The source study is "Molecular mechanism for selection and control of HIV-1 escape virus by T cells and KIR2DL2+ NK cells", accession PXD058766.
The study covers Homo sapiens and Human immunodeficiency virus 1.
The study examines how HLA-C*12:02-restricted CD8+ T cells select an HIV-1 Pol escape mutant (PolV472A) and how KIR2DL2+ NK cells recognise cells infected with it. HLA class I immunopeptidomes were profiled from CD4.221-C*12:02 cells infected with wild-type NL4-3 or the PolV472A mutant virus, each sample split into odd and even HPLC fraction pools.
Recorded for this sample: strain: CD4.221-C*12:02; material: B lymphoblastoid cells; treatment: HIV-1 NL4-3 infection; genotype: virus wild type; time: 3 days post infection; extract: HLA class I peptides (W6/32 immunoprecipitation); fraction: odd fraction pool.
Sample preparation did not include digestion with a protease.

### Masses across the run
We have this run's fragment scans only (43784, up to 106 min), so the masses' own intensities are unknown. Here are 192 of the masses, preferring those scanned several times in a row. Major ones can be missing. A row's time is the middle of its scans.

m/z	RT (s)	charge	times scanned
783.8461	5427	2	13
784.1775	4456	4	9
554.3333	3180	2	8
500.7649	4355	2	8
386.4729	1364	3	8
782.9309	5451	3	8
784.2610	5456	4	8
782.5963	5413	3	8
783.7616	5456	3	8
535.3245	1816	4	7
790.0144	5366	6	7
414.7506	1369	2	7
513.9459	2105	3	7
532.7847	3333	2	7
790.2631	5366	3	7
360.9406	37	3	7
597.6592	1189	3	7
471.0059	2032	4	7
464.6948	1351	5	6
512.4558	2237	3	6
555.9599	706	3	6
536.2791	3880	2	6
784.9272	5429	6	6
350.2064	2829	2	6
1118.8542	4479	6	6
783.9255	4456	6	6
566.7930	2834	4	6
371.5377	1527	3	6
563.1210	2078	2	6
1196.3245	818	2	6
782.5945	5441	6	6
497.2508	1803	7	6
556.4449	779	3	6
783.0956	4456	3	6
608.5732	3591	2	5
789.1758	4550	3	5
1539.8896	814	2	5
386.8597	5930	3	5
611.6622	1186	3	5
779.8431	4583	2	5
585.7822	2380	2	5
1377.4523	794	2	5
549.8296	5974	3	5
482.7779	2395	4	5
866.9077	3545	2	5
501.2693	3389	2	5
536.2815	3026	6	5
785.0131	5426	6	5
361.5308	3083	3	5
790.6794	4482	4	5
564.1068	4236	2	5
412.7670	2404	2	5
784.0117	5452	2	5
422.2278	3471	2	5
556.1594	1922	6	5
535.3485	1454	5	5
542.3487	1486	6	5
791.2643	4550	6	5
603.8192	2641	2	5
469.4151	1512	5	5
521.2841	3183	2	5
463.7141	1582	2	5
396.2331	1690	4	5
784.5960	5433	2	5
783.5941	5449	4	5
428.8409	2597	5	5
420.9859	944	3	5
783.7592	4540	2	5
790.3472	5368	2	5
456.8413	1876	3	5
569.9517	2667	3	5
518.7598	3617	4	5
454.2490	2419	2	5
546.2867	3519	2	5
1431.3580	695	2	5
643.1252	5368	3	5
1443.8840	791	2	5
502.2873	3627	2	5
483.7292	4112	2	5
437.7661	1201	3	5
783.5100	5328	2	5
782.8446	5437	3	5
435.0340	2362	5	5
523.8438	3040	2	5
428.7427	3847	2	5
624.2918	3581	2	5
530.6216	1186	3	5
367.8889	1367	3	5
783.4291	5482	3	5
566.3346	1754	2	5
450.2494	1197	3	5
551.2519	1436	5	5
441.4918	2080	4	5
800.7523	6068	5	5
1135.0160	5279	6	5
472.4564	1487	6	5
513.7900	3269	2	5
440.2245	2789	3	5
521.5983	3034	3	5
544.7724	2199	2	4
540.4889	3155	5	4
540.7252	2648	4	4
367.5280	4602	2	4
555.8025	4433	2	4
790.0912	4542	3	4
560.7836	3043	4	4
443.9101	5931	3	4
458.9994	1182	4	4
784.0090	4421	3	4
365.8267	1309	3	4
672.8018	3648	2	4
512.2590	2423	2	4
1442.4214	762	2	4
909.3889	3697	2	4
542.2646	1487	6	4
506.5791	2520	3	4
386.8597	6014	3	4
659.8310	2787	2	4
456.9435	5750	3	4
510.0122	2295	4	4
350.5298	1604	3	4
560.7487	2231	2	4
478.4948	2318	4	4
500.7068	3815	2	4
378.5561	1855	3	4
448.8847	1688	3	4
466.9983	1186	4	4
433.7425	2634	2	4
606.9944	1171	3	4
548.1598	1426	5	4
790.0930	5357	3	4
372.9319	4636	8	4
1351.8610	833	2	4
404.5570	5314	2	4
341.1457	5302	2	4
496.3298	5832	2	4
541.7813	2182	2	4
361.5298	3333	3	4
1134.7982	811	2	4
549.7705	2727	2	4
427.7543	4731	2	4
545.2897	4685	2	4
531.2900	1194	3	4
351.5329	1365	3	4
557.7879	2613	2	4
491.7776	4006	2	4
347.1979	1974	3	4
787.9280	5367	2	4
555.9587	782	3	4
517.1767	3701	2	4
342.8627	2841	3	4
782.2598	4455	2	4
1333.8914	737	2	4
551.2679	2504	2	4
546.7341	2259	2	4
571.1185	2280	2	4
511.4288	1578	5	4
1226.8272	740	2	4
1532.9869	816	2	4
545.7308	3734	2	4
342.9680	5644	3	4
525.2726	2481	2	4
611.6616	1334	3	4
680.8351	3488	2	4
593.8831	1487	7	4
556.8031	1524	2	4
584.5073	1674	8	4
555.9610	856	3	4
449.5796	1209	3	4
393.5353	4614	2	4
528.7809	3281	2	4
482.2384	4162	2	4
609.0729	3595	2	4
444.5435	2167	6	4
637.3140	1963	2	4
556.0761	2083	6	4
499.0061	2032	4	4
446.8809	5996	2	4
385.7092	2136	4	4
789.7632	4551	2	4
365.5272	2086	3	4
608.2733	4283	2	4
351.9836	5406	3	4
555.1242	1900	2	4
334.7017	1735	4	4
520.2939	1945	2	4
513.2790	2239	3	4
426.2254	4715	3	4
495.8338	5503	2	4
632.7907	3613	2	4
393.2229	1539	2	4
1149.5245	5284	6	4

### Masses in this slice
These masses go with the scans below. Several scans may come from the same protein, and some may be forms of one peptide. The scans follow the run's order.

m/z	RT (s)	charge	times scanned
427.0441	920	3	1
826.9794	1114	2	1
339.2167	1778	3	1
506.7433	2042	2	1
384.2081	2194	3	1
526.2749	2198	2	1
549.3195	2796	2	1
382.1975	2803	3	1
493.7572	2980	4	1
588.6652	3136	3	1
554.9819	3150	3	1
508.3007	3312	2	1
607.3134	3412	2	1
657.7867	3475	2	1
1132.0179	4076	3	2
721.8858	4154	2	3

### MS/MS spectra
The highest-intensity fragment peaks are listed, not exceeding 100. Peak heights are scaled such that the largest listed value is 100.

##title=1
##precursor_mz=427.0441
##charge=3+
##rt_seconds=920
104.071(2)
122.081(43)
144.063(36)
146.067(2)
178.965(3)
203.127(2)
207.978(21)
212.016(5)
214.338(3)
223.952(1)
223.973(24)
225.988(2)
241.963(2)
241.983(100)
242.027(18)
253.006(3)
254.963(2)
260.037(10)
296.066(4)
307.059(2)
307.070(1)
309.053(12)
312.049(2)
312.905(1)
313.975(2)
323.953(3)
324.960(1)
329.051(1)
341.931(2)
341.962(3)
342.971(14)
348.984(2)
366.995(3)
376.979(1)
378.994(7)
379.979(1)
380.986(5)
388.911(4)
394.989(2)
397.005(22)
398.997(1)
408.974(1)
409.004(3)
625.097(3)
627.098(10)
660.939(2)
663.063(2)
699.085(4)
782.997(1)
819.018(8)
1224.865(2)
Fragment annotation: none
Call: no peptide assigned

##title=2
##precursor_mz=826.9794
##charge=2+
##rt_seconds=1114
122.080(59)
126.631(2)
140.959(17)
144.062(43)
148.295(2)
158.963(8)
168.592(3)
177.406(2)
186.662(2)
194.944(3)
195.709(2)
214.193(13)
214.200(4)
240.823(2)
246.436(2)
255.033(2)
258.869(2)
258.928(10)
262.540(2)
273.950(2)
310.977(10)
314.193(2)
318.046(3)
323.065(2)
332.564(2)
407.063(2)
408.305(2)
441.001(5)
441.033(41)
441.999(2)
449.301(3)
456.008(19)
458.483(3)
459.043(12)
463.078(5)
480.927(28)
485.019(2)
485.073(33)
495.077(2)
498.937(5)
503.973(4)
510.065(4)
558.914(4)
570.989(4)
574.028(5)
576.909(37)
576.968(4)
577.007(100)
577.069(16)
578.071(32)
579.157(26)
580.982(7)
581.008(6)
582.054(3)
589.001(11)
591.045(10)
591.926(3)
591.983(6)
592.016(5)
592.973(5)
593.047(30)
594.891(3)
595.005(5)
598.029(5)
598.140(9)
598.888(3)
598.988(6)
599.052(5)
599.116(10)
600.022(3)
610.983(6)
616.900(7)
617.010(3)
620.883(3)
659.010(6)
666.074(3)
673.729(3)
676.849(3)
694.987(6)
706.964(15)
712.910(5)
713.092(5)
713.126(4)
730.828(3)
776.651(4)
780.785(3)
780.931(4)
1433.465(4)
Fragment annotation: none
Call: no peptide assigned

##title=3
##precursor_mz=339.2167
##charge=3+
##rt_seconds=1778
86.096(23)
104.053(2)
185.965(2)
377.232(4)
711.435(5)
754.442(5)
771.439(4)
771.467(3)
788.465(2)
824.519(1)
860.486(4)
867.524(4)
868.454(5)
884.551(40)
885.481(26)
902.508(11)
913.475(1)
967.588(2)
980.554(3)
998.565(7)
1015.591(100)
Fragment annotation: 884.55 is b8; 771.47 is y7-NH3; 867.52 is b8-NH3; 86.10 is Imm-L/I
Call: RAKATRISI (confidence 60%)
Protein: DNA replication licensing factor MCM5 (MCM5, P33992), if the peptide is right

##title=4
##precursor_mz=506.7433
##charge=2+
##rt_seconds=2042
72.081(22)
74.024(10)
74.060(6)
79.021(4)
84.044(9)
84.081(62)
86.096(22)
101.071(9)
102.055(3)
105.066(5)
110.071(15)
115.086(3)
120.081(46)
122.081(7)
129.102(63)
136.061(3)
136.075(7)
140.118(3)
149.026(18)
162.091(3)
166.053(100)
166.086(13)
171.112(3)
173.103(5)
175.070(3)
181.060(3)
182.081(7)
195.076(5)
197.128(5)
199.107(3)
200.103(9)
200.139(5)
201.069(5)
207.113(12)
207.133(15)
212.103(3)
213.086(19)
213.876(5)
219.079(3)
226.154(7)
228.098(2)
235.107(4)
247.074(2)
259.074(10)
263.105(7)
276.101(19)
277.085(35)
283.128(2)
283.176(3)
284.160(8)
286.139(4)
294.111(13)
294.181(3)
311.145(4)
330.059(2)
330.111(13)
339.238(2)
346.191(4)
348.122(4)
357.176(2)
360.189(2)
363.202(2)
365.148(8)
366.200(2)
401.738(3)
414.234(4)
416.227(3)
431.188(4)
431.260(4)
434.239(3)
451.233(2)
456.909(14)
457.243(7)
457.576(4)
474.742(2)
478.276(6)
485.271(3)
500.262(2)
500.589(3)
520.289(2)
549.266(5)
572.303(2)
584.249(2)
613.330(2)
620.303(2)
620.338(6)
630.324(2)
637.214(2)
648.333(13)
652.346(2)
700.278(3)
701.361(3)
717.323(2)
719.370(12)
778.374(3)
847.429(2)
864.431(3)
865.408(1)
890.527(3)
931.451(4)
Fragment annotation: 166.05 is y1; 294.11 is y2; 365.15 is y3; 778.37 is y7; 865.41 is y8; 235.11 is b2; 363.20 is b3; 434.24 is b4; 549.27 is b5; 648.33 is b6; 719.37 is b7; 360.19 is b7(2+); 847.43 is b8; 102.06 is y1-CH4SO; 276.10 is y2-H2O; 277.09 is y2-NH3; 348.12 is y3-NH3; 416.23 is b4-H2O; 630.32 is b6-H2O; 701.36 is b7-H2O; 207.11 is a2; 620.34 is a6; 474.74 is prec-CH4SO(2+); 286.14 is int ADV; 357.18 is int ADVA; 414.23 is int KADV; 72.08 is Imm-V; 84.04 is Imm-Q-NH3; 84.08 is Imm-K-NH3; 101.07 is Imm-Q; 120.08 is Imm-F
Call: FSKADVAQM[+15.9949] (confidence 99%)
Protein: Transcription termination factor 3, mitochondrial (MTERF3, Q96E29)

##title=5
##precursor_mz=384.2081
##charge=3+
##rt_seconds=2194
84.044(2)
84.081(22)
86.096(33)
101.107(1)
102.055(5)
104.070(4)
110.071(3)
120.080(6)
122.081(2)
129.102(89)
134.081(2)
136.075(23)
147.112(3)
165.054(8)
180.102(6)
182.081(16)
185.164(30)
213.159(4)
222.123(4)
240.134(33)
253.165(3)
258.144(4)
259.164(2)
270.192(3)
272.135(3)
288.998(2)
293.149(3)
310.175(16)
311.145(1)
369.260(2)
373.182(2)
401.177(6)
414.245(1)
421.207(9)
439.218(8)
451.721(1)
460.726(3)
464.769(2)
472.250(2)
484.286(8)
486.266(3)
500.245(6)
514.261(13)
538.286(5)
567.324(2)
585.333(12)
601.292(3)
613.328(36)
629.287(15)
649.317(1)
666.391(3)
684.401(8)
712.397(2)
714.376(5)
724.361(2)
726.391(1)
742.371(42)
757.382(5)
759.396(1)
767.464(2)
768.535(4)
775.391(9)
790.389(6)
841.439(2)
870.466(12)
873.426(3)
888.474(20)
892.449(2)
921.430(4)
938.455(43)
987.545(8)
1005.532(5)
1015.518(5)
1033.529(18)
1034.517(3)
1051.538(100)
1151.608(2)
Fragment annotation: 182.08 is y1; 310.18 is y2; 439.22 is y3; 538.29 is y4; 938.46 is y7; 1051.54 is y8; 213.16 is b2; 369.26 is b3; 484.29 is b4; 613.33 is b5; 712.40 is b6; 841.44 is b7; 293.15 is y2-NH3; 421.21 is y3-H2O; 649.32 is y5-H2O; 921.43 is y7-NH3; 460.73 is y7-H2O(2+); 1033.53 is y8-H2O; 1034.52 is y8-NH3; 185.16 is a2; 585.33 is a5; 684.40 is a6; 240.13 is int EK-H2O; 258.14 is int EK; 270.19 is int IR; 272.14 is int RD; 401.18 is int RDE; 500.25 is int RDEV; 514.26 is int IRDE; 84.04 is Imm-E-H2O; 84.08 is Imm-K-NH3; 86.10 is Imm-L/I; 101.11 is Imm-K; 102.06 is Imm-E; 136.08 is Imm-Y
Call: VIRDEVEKY (confidence 99%)
Protein: WD repeat-containing protein 48 (WDR48, Q8TAF3)

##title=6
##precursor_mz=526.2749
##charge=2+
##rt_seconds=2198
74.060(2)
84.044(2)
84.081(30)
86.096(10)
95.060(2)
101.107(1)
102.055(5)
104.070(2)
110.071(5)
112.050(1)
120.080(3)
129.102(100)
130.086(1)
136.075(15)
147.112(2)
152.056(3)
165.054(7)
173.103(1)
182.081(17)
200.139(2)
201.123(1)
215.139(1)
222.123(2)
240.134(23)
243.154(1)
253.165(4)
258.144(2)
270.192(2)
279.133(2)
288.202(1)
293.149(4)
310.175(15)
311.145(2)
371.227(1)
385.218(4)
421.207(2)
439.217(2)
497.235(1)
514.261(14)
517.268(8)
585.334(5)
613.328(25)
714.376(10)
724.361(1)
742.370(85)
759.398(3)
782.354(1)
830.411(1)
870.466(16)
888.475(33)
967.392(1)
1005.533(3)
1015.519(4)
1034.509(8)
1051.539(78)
Relative to scan 5, this peptide measures about 99.07 Da lighter. Recurring here: that scan's y1, y2 and y3. Shifted by that mass: that scan's b3 to 270.19 (b2 here), b4 to 385.22 (b3 here), b5 to 514.26 (b4 here), b6 to 613.33 (b5 here), b7 to 742.37 (b6 here).
Fragment annotation: 182.08 is y1; 310.18 is y2; 439.22 is y3; 782.35 is y6; 270.19 is b2; 385.22 is b3; 514.26 is b4; 613.33 is b5; 742.37 is b6; 870.47 is b7; 293.15 is y2-NH3; 421.21 is y3-H2O; 253.17 is b2-NH3; 497.24 is b4-NH3; 724.36 is b6-H2O; 585.33 is a5; 714.38 is a6; 517.27 is prec-H2O(2+); 1051.54 is prec; 84.04 is Imm-E-H2O; 84.08 is Imm-K-NH3; 86.10 is Imm-L/I; 101.11 is Imm-K; 102.06 is Imm-E; 136.08 is Imm-Y
Call: IRDEVEKY (confidence 95%)
Protein: WD repeat-containing protein 48 (WDR48, Q8TAF3)

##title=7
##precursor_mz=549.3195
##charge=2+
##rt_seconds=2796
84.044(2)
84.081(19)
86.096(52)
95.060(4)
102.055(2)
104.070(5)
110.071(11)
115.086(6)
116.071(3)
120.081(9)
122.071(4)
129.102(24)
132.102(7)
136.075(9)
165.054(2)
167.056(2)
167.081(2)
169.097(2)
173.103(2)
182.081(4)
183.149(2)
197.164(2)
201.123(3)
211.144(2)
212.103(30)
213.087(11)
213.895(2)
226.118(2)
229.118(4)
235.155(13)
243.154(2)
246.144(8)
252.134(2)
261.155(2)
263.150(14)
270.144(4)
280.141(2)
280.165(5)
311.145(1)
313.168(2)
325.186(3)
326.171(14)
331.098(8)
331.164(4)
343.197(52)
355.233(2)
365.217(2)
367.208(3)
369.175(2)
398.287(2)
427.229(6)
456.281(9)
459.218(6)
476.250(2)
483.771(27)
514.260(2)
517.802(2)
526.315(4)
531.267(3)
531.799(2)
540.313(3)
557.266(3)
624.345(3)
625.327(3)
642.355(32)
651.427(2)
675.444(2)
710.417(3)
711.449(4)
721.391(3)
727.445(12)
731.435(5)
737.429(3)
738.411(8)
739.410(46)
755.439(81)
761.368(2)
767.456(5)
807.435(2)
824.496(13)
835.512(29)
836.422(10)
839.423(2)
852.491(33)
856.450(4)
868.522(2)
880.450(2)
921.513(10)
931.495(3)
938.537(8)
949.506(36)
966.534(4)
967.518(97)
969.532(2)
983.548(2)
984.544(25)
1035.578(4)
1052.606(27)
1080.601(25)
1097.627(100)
Fragment annotation: 132.10 is y1; 246.14 is y2; 343.20 is y3; 456.28 is y4; 856.45 is y7; 969.53 is y8; 398.29 is b3; 642.36 is b5; 755.44 is b6; 852.49 is b7; 966.53 is b8; 483.77 is b8(2+); 229.12 is y2-NH3; 325.19 is y3-H2O; 326.17 is y3-NH3; 839.42 is y7-NH3; 624.35 is b5-H2O; 625.33 is b5-NH3; 313.17 is b5-NH3(2+); 737.43 is b6-H2O; 738.41 is b6-NH3; 949.51 is b8-NH3; 727.45 is a6; 824.50 is a7; 938.54 is a8; 540.31 is prec-H2O(2+); 1097.63 is prec; 514.26 is int IRED; 84.04 is Imm-E-H2O; 84.08 is Imm-K-NH3; 86.10 is Imm-L/I; 102.06 is Imm-E
Call: KIREDLPNL (confidence 99%)
Protein: Vacuolar protein sorting-associated protein 35 (VPS35, Q96QK1)

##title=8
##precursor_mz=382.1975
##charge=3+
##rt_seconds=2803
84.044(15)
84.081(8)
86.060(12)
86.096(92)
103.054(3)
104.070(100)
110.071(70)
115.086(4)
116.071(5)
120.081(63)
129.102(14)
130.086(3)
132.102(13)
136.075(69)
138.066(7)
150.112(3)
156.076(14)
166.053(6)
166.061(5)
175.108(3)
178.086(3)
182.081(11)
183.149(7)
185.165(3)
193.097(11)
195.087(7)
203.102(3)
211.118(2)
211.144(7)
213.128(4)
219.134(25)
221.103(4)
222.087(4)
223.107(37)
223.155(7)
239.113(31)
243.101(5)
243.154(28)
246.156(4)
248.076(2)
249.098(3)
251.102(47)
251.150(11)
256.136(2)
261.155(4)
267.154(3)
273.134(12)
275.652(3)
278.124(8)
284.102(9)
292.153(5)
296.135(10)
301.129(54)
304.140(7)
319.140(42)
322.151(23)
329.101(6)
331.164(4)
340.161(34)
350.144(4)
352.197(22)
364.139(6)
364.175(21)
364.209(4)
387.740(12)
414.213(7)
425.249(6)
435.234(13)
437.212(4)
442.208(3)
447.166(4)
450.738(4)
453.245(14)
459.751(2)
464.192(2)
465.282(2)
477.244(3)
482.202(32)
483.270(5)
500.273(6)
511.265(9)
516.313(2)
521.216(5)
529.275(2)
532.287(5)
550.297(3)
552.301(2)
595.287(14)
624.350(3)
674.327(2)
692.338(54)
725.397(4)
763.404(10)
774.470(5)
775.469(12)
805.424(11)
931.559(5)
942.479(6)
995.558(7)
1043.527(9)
Fragment annotation: 182.08 is y1; 319.14 is y2; 482.20 is y3; 595.29 is y4; 692.34 is y5; 805.42 is y6; 942.48 is y7; 1043.53 is y8; 203.10 is b2; 340.16 is b3; 453.25 is b4; 550.30 is b5; 275.65 is b5(2+); 301.13 is y2-H2O; 464.19 is y3-H2O; 322.15 is b3-H2O; 435.23 is b4-H2O; 532.29 is b5-H2O; 175.11 is a2; 425.25 is a4; 352.20 is int THL; 414.21 is int LYH; 511.27 is int PLYH; 86.10 is Imm-L/I; 110.07 is Imm-H; 136.08 is Imm-Y
Call: TTHLPLYHY (confidence 99%)
Protein: Dual specificity protein phosphatase 10 (DUSP10, Q9Y6W6)

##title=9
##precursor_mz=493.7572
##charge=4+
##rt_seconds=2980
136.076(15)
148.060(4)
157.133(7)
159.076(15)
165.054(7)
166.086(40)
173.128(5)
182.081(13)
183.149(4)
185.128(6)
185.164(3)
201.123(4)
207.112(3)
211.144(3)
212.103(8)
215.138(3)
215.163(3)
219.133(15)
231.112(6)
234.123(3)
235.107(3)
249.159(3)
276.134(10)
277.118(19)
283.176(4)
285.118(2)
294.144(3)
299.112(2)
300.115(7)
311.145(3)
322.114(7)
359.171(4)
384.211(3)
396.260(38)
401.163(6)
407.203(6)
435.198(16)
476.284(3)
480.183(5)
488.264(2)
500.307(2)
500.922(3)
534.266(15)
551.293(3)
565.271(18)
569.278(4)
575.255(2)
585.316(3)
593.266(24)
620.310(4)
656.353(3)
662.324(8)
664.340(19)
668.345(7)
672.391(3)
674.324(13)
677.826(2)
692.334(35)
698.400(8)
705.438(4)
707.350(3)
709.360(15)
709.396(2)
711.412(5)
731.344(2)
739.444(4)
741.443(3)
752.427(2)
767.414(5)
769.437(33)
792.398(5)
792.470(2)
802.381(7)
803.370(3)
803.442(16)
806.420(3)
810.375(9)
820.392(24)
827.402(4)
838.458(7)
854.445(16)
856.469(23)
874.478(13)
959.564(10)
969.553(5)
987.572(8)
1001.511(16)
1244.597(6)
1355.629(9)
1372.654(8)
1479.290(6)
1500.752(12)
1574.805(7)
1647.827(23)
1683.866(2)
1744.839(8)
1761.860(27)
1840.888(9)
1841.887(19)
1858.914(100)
Fragment annotation: 148.06 is y1; 285.12 is y2; 569.28 is y4; 668.35 is y5; 767.41 is y6; 384.21 is y6(2+); 854.45 is y7; 1001.51 is y8; 1244.60 is y10; 1372.65 is y11; 1500.75 is y12; 500.92 is y12(3+); 1647.83 is y13; 1761.86 is y14; 1858.91 is y15; 620.31 is y15(3+); 211.14 is b2; 276.13 is y4-H2O(2+); 1355.63 is y11-NH3; 677.83 is y11-H2O(2+); 1744.84 is y14-NH3; 1840.89 is y15-H2O; 1841.89 is y15-NH3; 183.15 is a2; 359.17 is int PNF
Call: LPNFKQNEFSVVRQHE (confidence 99%)
Protein: Sorting nexin-6 (SNX6, Q9UNH7)
Likely also present: LAM[+15.9949]RPLASL/2 at m/z 494.29, with 185.13 is b2; 219.13 is y2; 488.26 is b4; 500.31 is y5; 585.32 is b5; 698.40 is b6; 769.44 is b7; 803.44 is y7; 856.47 is b8; 874.48 is y8

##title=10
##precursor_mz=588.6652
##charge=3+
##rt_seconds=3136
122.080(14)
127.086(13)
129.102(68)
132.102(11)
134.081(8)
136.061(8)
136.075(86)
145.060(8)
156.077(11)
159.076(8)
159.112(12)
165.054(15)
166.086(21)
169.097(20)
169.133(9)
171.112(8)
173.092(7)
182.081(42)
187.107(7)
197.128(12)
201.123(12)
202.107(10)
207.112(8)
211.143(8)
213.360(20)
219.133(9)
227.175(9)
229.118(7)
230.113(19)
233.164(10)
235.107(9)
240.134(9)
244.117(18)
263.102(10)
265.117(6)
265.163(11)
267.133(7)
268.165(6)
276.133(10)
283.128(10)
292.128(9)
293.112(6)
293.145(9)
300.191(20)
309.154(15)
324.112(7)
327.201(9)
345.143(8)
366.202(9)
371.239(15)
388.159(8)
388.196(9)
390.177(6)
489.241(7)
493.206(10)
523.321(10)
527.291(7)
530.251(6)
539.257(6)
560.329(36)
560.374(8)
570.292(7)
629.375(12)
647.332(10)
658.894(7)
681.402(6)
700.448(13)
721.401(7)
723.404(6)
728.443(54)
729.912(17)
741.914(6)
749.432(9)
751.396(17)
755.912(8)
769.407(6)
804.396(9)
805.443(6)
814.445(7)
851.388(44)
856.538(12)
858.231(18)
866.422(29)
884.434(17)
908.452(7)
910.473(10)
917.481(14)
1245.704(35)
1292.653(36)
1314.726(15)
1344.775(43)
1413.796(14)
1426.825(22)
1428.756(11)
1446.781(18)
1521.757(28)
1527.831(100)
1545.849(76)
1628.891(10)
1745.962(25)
Fragment annotation: 219.13 is y2; 908.45 is y8; 197.13 is b2; 629.38 is b5; 728.44 is b6; 856.54 is b7; 1245.70 is b10; 1344.78 is b11; 729.91 is b12(2+); 1545.85 is b13; 201.12 is y2-H2O; 721.40 is b12-NH3(2+); 1527.83 is b13-H2O; 814.45 is b14-NH3(2+); 169.13 is a2; 700.45 is a6; 390.18 is int FQN; 489.24 is int FQNV; 136.08 is Imm-Y
Call: VPLRYVKFQNVNSVT (confidence 99%)
Protein: Thioredoxin-like protein 1 (TXNL1, O43396)

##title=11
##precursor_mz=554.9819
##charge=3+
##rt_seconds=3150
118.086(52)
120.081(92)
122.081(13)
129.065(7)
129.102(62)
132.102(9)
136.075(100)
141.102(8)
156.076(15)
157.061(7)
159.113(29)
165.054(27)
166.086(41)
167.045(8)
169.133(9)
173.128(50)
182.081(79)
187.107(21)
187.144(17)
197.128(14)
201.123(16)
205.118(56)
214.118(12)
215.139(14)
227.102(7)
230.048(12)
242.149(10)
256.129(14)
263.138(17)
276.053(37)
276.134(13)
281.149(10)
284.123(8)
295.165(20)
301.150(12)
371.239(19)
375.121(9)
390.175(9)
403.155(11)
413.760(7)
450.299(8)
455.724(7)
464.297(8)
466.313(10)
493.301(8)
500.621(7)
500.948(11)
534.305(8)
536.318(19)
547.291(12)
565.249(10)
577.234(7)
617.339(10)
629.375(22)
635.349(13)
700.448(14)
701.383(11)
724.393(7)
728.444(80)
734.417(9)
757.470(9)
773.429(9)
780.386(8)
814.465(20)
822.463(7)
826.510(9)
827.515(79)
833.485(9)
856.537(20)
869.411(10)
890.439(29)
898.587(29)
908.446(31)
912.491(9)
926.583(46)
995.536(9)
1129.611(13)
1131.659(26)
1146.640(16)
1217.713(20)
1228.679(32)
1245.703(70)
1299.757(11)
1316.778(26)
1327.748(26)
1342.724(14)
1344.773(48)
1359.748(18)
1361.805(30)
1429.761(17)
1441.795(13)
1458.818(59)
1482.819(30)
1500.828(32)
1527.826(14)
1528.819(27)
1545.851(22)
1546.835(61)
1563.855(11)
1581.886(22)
Against scan 10, this peptide measures about 101.05 Da lighter. Recurring here: that scan's b2, b5, b6, b7, b10, b11 and b13. Shifted by that mass: scan 10's y2 to 118.09 (y1 here).
Fragment annotation: 118.09 is y1; 205.12 is y2; 1563.86 is y13; 197.13 is b2; 466.31 is b4; 629.38 is b5; 728.44 is b6; 856.54 is b7; 1131.66 is b9; 1245.70 is b10; 1344.77 is b11; 1458.82 is b12; 1545.85 is b13; 773.43 is b13(2+); 187.11 is y2-H2O; 301.15 is y3-H2O; 1546.84 is y13-NH3; 493.30 is b8-H2O(2+); 1228.68 is b10-NH3; 1327.75 is b11-NH3; 1441.80 is b12-NH3; 1528.82 is b13-NH3; 169.13 is a2; 700.45 is a6; 1217.71 is a10; 1316.78 is a11; 214.12 is int NV; 263.14 is int YV; 276.13 is int FQ; 390.18 is int FQN; 757.47 is int PLRYVK; 120.08 is Imm-F; 136.08 is Imm-Y
Call: VPLRYVKFQNVNSV (confidence 99%)
Protein: Thioredoxin-like protein 1 (TXNL1, O43396)

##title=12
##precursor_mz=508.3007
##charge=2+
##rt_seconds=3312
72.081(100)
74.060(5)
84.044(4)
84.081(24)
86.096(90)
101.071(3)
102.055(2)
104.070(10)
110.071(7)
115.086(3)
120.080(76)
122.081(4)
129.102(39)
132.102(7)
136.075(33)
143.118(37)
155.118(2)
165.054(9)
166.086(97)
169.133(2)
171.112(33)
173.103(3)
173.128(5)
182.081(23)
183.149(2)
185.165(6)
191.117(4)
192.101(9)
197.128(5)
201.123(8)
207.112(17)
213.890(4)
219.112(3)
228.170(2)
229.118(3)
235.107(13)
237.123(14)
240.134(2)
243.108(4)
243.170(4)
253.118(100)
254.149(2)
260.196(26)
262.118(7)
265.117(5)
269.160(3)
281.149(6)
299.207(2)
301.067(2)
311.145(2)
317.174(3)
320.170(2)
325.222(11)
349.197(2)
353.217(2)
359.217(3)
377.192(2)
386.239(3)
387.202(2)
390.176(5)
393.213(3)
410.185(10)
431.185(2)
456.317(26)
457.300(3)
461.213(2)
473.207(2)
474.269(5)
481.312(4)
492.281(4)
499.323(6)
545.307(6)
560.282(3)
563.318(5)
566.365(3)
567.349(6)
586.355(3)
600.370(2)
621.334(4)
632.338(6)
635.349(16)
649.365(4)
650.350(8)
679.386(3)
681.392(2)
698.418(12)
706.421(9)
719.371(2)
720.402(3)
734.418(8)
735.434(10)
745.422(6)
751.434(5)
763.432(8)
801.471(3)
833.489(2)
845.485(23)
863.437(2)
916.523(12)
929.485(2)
Fragment annotation: 132.10 is y1; 260.20 is y2; 456.32 is y4; 698.42 is y6; 845.49 is y7; 916.52 is y8; 171.11 is b2; 560.28 is b5; 243.17 is y2-NH3; 567.35 is y5-NH3; 681.39 is y6-NH3; 143.12 is a2; 325.22 is int PVK; 390.18 is int FNQ; 461.21 is int AFNQ; 72.08 is Imm-V; 84.04 is Imm-Q-NH3; 84.08 is Imm-K-NH3; 86.10 is Imm-L/I; 101.07 is Imm-Q; 120.08 is Imm-F
Call: VAFNQPVKL (confidence 99%)
Protein: Thioredoxin-like protein 1 (TXNL1, O43396)

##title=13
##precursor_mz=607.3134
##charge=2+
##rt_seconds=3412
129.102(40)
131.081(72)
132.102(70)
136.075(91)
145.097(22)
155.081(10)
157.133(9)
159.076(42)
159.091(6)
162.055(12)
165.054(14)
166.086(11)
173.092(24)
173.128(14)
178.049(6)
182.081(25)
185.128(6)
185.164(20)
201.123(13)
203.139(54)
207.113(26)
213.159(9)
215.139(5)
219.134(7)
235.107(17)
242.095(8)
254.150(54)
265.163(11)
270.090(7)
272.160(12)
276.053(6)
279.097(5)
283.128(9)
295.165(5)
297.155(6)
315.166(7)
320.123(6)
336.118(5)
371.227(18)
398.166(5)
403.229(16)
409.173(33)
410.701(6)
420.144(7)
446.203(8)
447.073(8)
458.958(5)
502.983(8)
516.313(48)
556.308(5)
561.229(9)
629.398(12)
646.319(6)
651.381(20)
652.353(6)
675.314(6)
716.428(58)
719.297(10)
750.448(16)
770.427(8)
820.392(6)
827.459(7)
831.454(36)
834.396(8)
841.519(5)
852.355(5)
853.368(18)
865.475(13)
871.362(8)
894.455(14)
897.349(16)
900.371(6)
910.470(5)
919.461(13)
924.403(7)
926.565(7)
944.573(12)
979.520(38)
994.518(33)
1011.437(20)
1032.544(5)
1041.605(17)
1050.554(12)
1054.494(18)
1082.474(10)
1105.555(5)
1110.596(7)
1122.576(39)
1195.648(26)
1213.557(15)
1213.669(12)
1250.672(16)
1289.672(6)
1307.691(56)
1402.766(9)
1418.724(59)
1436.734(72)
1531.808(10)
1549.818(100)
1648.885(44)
Fragment annotation: 182.08 is y1; 295.17 is y2; 651.38 is y5; 750.45 is y6; 865.48 is y7; 979.52 is y8; 1050.55 is y9; 235.11 is b2; 820.39 is b7; 410.70 is b7(2+); 919.46 is b8; 1032.54 is b9; 207.11 is a2; 136.08 is Imm-Y
Call: YANDVTRVLY (confidence 99%)
Protein: Adhesion G protein-coupled receptor A3 (ADGRA3, Q8IWK6)

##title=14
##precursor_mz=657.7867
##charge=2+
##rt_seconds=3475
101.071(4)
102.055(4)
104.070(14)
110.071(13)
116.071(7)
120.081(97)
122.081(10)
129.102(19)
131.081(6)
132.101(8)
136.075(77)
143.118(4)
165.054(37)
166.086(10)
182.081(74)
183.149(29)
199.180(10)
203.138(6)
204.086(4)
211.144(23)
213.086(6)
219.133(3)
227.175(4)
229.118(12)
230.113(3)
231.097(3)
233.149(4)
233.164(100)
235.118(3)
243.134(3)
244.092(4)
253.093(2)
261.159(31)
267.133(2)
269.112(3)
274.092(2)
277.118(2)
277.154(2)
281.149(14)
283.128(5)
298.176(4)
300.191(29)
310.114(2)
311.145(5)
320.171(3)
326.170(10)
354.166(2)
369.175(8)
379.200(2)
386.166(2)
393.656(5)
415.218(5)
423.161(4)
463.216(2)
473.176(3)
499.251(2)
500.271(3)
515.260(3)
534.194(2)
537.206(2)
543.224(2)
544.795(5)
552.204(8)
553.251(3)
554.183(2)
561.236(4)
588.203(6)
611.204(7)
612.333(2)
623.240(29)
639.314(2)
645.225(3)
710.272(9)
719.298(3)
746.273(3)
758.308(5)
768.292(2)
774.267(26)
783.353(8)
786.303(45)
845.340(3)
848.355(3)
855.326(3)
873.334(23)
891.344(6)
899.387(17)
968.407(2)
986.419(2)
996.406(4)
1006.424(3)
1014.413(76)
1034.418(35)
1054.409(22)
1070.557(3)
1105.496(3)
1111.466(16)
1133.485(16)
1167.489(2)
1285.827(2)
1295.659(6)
Fragment annotation: 182.08 is y1; 281.15 is y2; 719.30 is y6; 891.34 is y8; 1054.41 is y9; 1167.49 is y10; 261.16 is b2; 848.36 is b7; 1034.42 is b9; 1133.49 is b10; 873.33 is y8-H2O; 233.16 is a2; 1006.42 is a9; 1105.50 is a10; 229.12 is int EV; 253.09 is int DH; 277.15 is int LY; 310.11 is int GDH; 473.18 is int YGDH; 102.06 is Imm-E; 110.07 is Imm-H; 120.08 is Imm-F; 136.08 is Imm-Y
Call: FLYGDHDGEVY (confidence 95%)
Protein: Structural maintenance of chromosomes flexible hinge domain-containing protein 1 (SMCHD1, A6NHR9)

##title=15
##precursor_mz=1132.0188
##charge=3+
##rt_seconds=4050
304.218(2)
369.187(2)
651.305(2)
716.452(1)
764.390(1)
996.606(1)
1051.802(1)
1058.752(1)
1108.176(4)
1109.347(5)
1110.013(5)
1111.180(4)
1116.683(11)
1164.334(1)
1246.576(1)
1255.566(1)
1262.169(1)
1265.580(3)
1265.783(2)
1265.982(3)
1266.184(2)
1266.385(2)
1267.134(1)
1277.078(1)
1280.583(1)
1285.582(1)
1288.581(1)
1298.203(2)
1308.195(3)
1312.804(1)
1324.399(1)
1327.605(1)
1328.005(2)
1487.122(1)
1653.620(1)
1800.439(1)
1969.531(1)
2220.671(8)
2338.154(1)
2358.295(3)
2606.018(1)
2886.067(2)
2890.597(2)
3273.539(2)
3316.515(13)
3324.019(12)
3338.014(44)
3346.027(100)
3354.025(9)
Fragment annotation: none
Call: unidentified

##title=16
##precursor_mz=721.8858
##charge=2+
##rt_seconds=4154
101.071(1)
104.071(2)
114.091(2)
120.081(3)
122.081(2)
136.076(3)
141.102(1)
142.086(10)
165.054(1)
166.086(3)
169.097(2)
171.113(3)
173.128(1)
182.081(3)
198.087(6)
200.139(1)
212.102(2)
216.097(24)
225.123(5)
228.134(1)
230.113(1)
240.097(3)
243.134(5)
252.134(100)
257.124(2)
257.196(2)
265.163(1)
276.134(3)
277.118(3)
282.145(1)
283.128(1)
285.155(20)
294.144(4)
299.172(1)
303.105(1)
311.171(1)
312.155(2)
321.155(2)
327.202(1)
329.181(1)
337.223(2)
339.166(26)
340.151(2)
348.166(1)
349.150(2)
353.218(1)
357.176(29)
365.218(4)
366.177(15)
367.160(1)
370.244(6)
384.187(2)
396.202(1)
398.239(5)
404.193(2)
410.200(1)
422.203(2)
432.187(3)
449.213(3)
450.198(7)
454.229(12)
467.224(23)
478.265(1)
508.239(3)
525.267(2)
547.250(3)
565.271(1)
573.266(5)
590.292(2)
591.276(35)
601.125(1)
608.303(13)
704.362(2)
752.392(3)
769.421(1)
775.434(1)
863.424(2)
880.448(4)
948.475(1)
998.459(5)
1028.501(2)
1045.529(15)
Fragment annotation: 166.09 is y1; 294.14 is y2; 422.20 is y3; 948.48 is y8; 1045.53 is y9; 171.11 is b2; 285.16 is b3; 398.24 is b4; 276.13 is y2-H2O; 277.12 is y2-NH3; 404.19 is y3-H2O; 1028.50 is y9-NH3; 478.27 is b5-NH3; 775.43 is b8-NH3; 370.24 is a4; 101.07 is Imm-Q; 120.08 is Imm-F
Call: VANLPPSLTQQQF (confidence 90%)
Protein: Ribonucleoprotein PTB-binding 1 (RAVER1, Q8IY67)

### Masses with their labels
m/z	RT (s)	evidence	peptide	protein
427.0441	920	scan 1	not assigned	-
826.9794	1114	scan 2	not assigned	-
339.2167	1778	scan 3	RAKATRISI (uncertain)	MCM5, if the peptide is right
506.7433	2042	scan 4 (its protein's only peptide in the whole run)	FSKADVAQM[+15.9949]	MTERF3 (rests on one peptide)
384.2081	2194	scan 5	VIRDEVEKY	WDR48
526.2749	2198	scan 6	IRDEVEKY	WDR48
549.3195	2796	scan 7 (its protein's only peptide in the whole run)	KIREDLPNL	VPS35 (rests on one peptide)
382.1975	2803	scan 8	TTHLPLYHY	DUSP10
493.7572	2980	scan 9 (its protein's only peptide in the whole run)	LPNFKQNEFSVVRQHE	SNX6 (rests on one peptide)
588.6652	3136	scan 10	VPLRYVKFQNVNSVT	TXNL1
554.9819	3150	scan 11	VPLRYVKFQNVNSV	TXNL1
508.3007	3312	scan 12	VAFNQPVKL	TXNL1
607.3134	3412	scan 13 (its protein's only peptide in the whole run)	YANDVTRVLY	ADGRA3 (rests on one peptide)
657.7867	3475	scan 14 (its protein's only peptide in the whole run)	FLYGDHDGEVY	SMCHD1 (rests on one peptide)
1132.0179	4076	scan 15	not assigned	-
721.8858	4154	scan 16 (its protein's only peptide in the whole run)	VANLPPSLTQQQF	RAVER1 (rests on one peptide)

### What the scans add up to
- Scans 5 and 6: 2 peptides of WD repeat-containing protein 48 (WDR48, Q8TAF3). These scans cover residues 20-28 of its 677 residues.
- Scans 10, 11 and 12: 3 peptides of Thioredoxin-like protein 1 (TXNL1, O43396). These scans cover residues 169-177 and 231-245 of its 289 residues.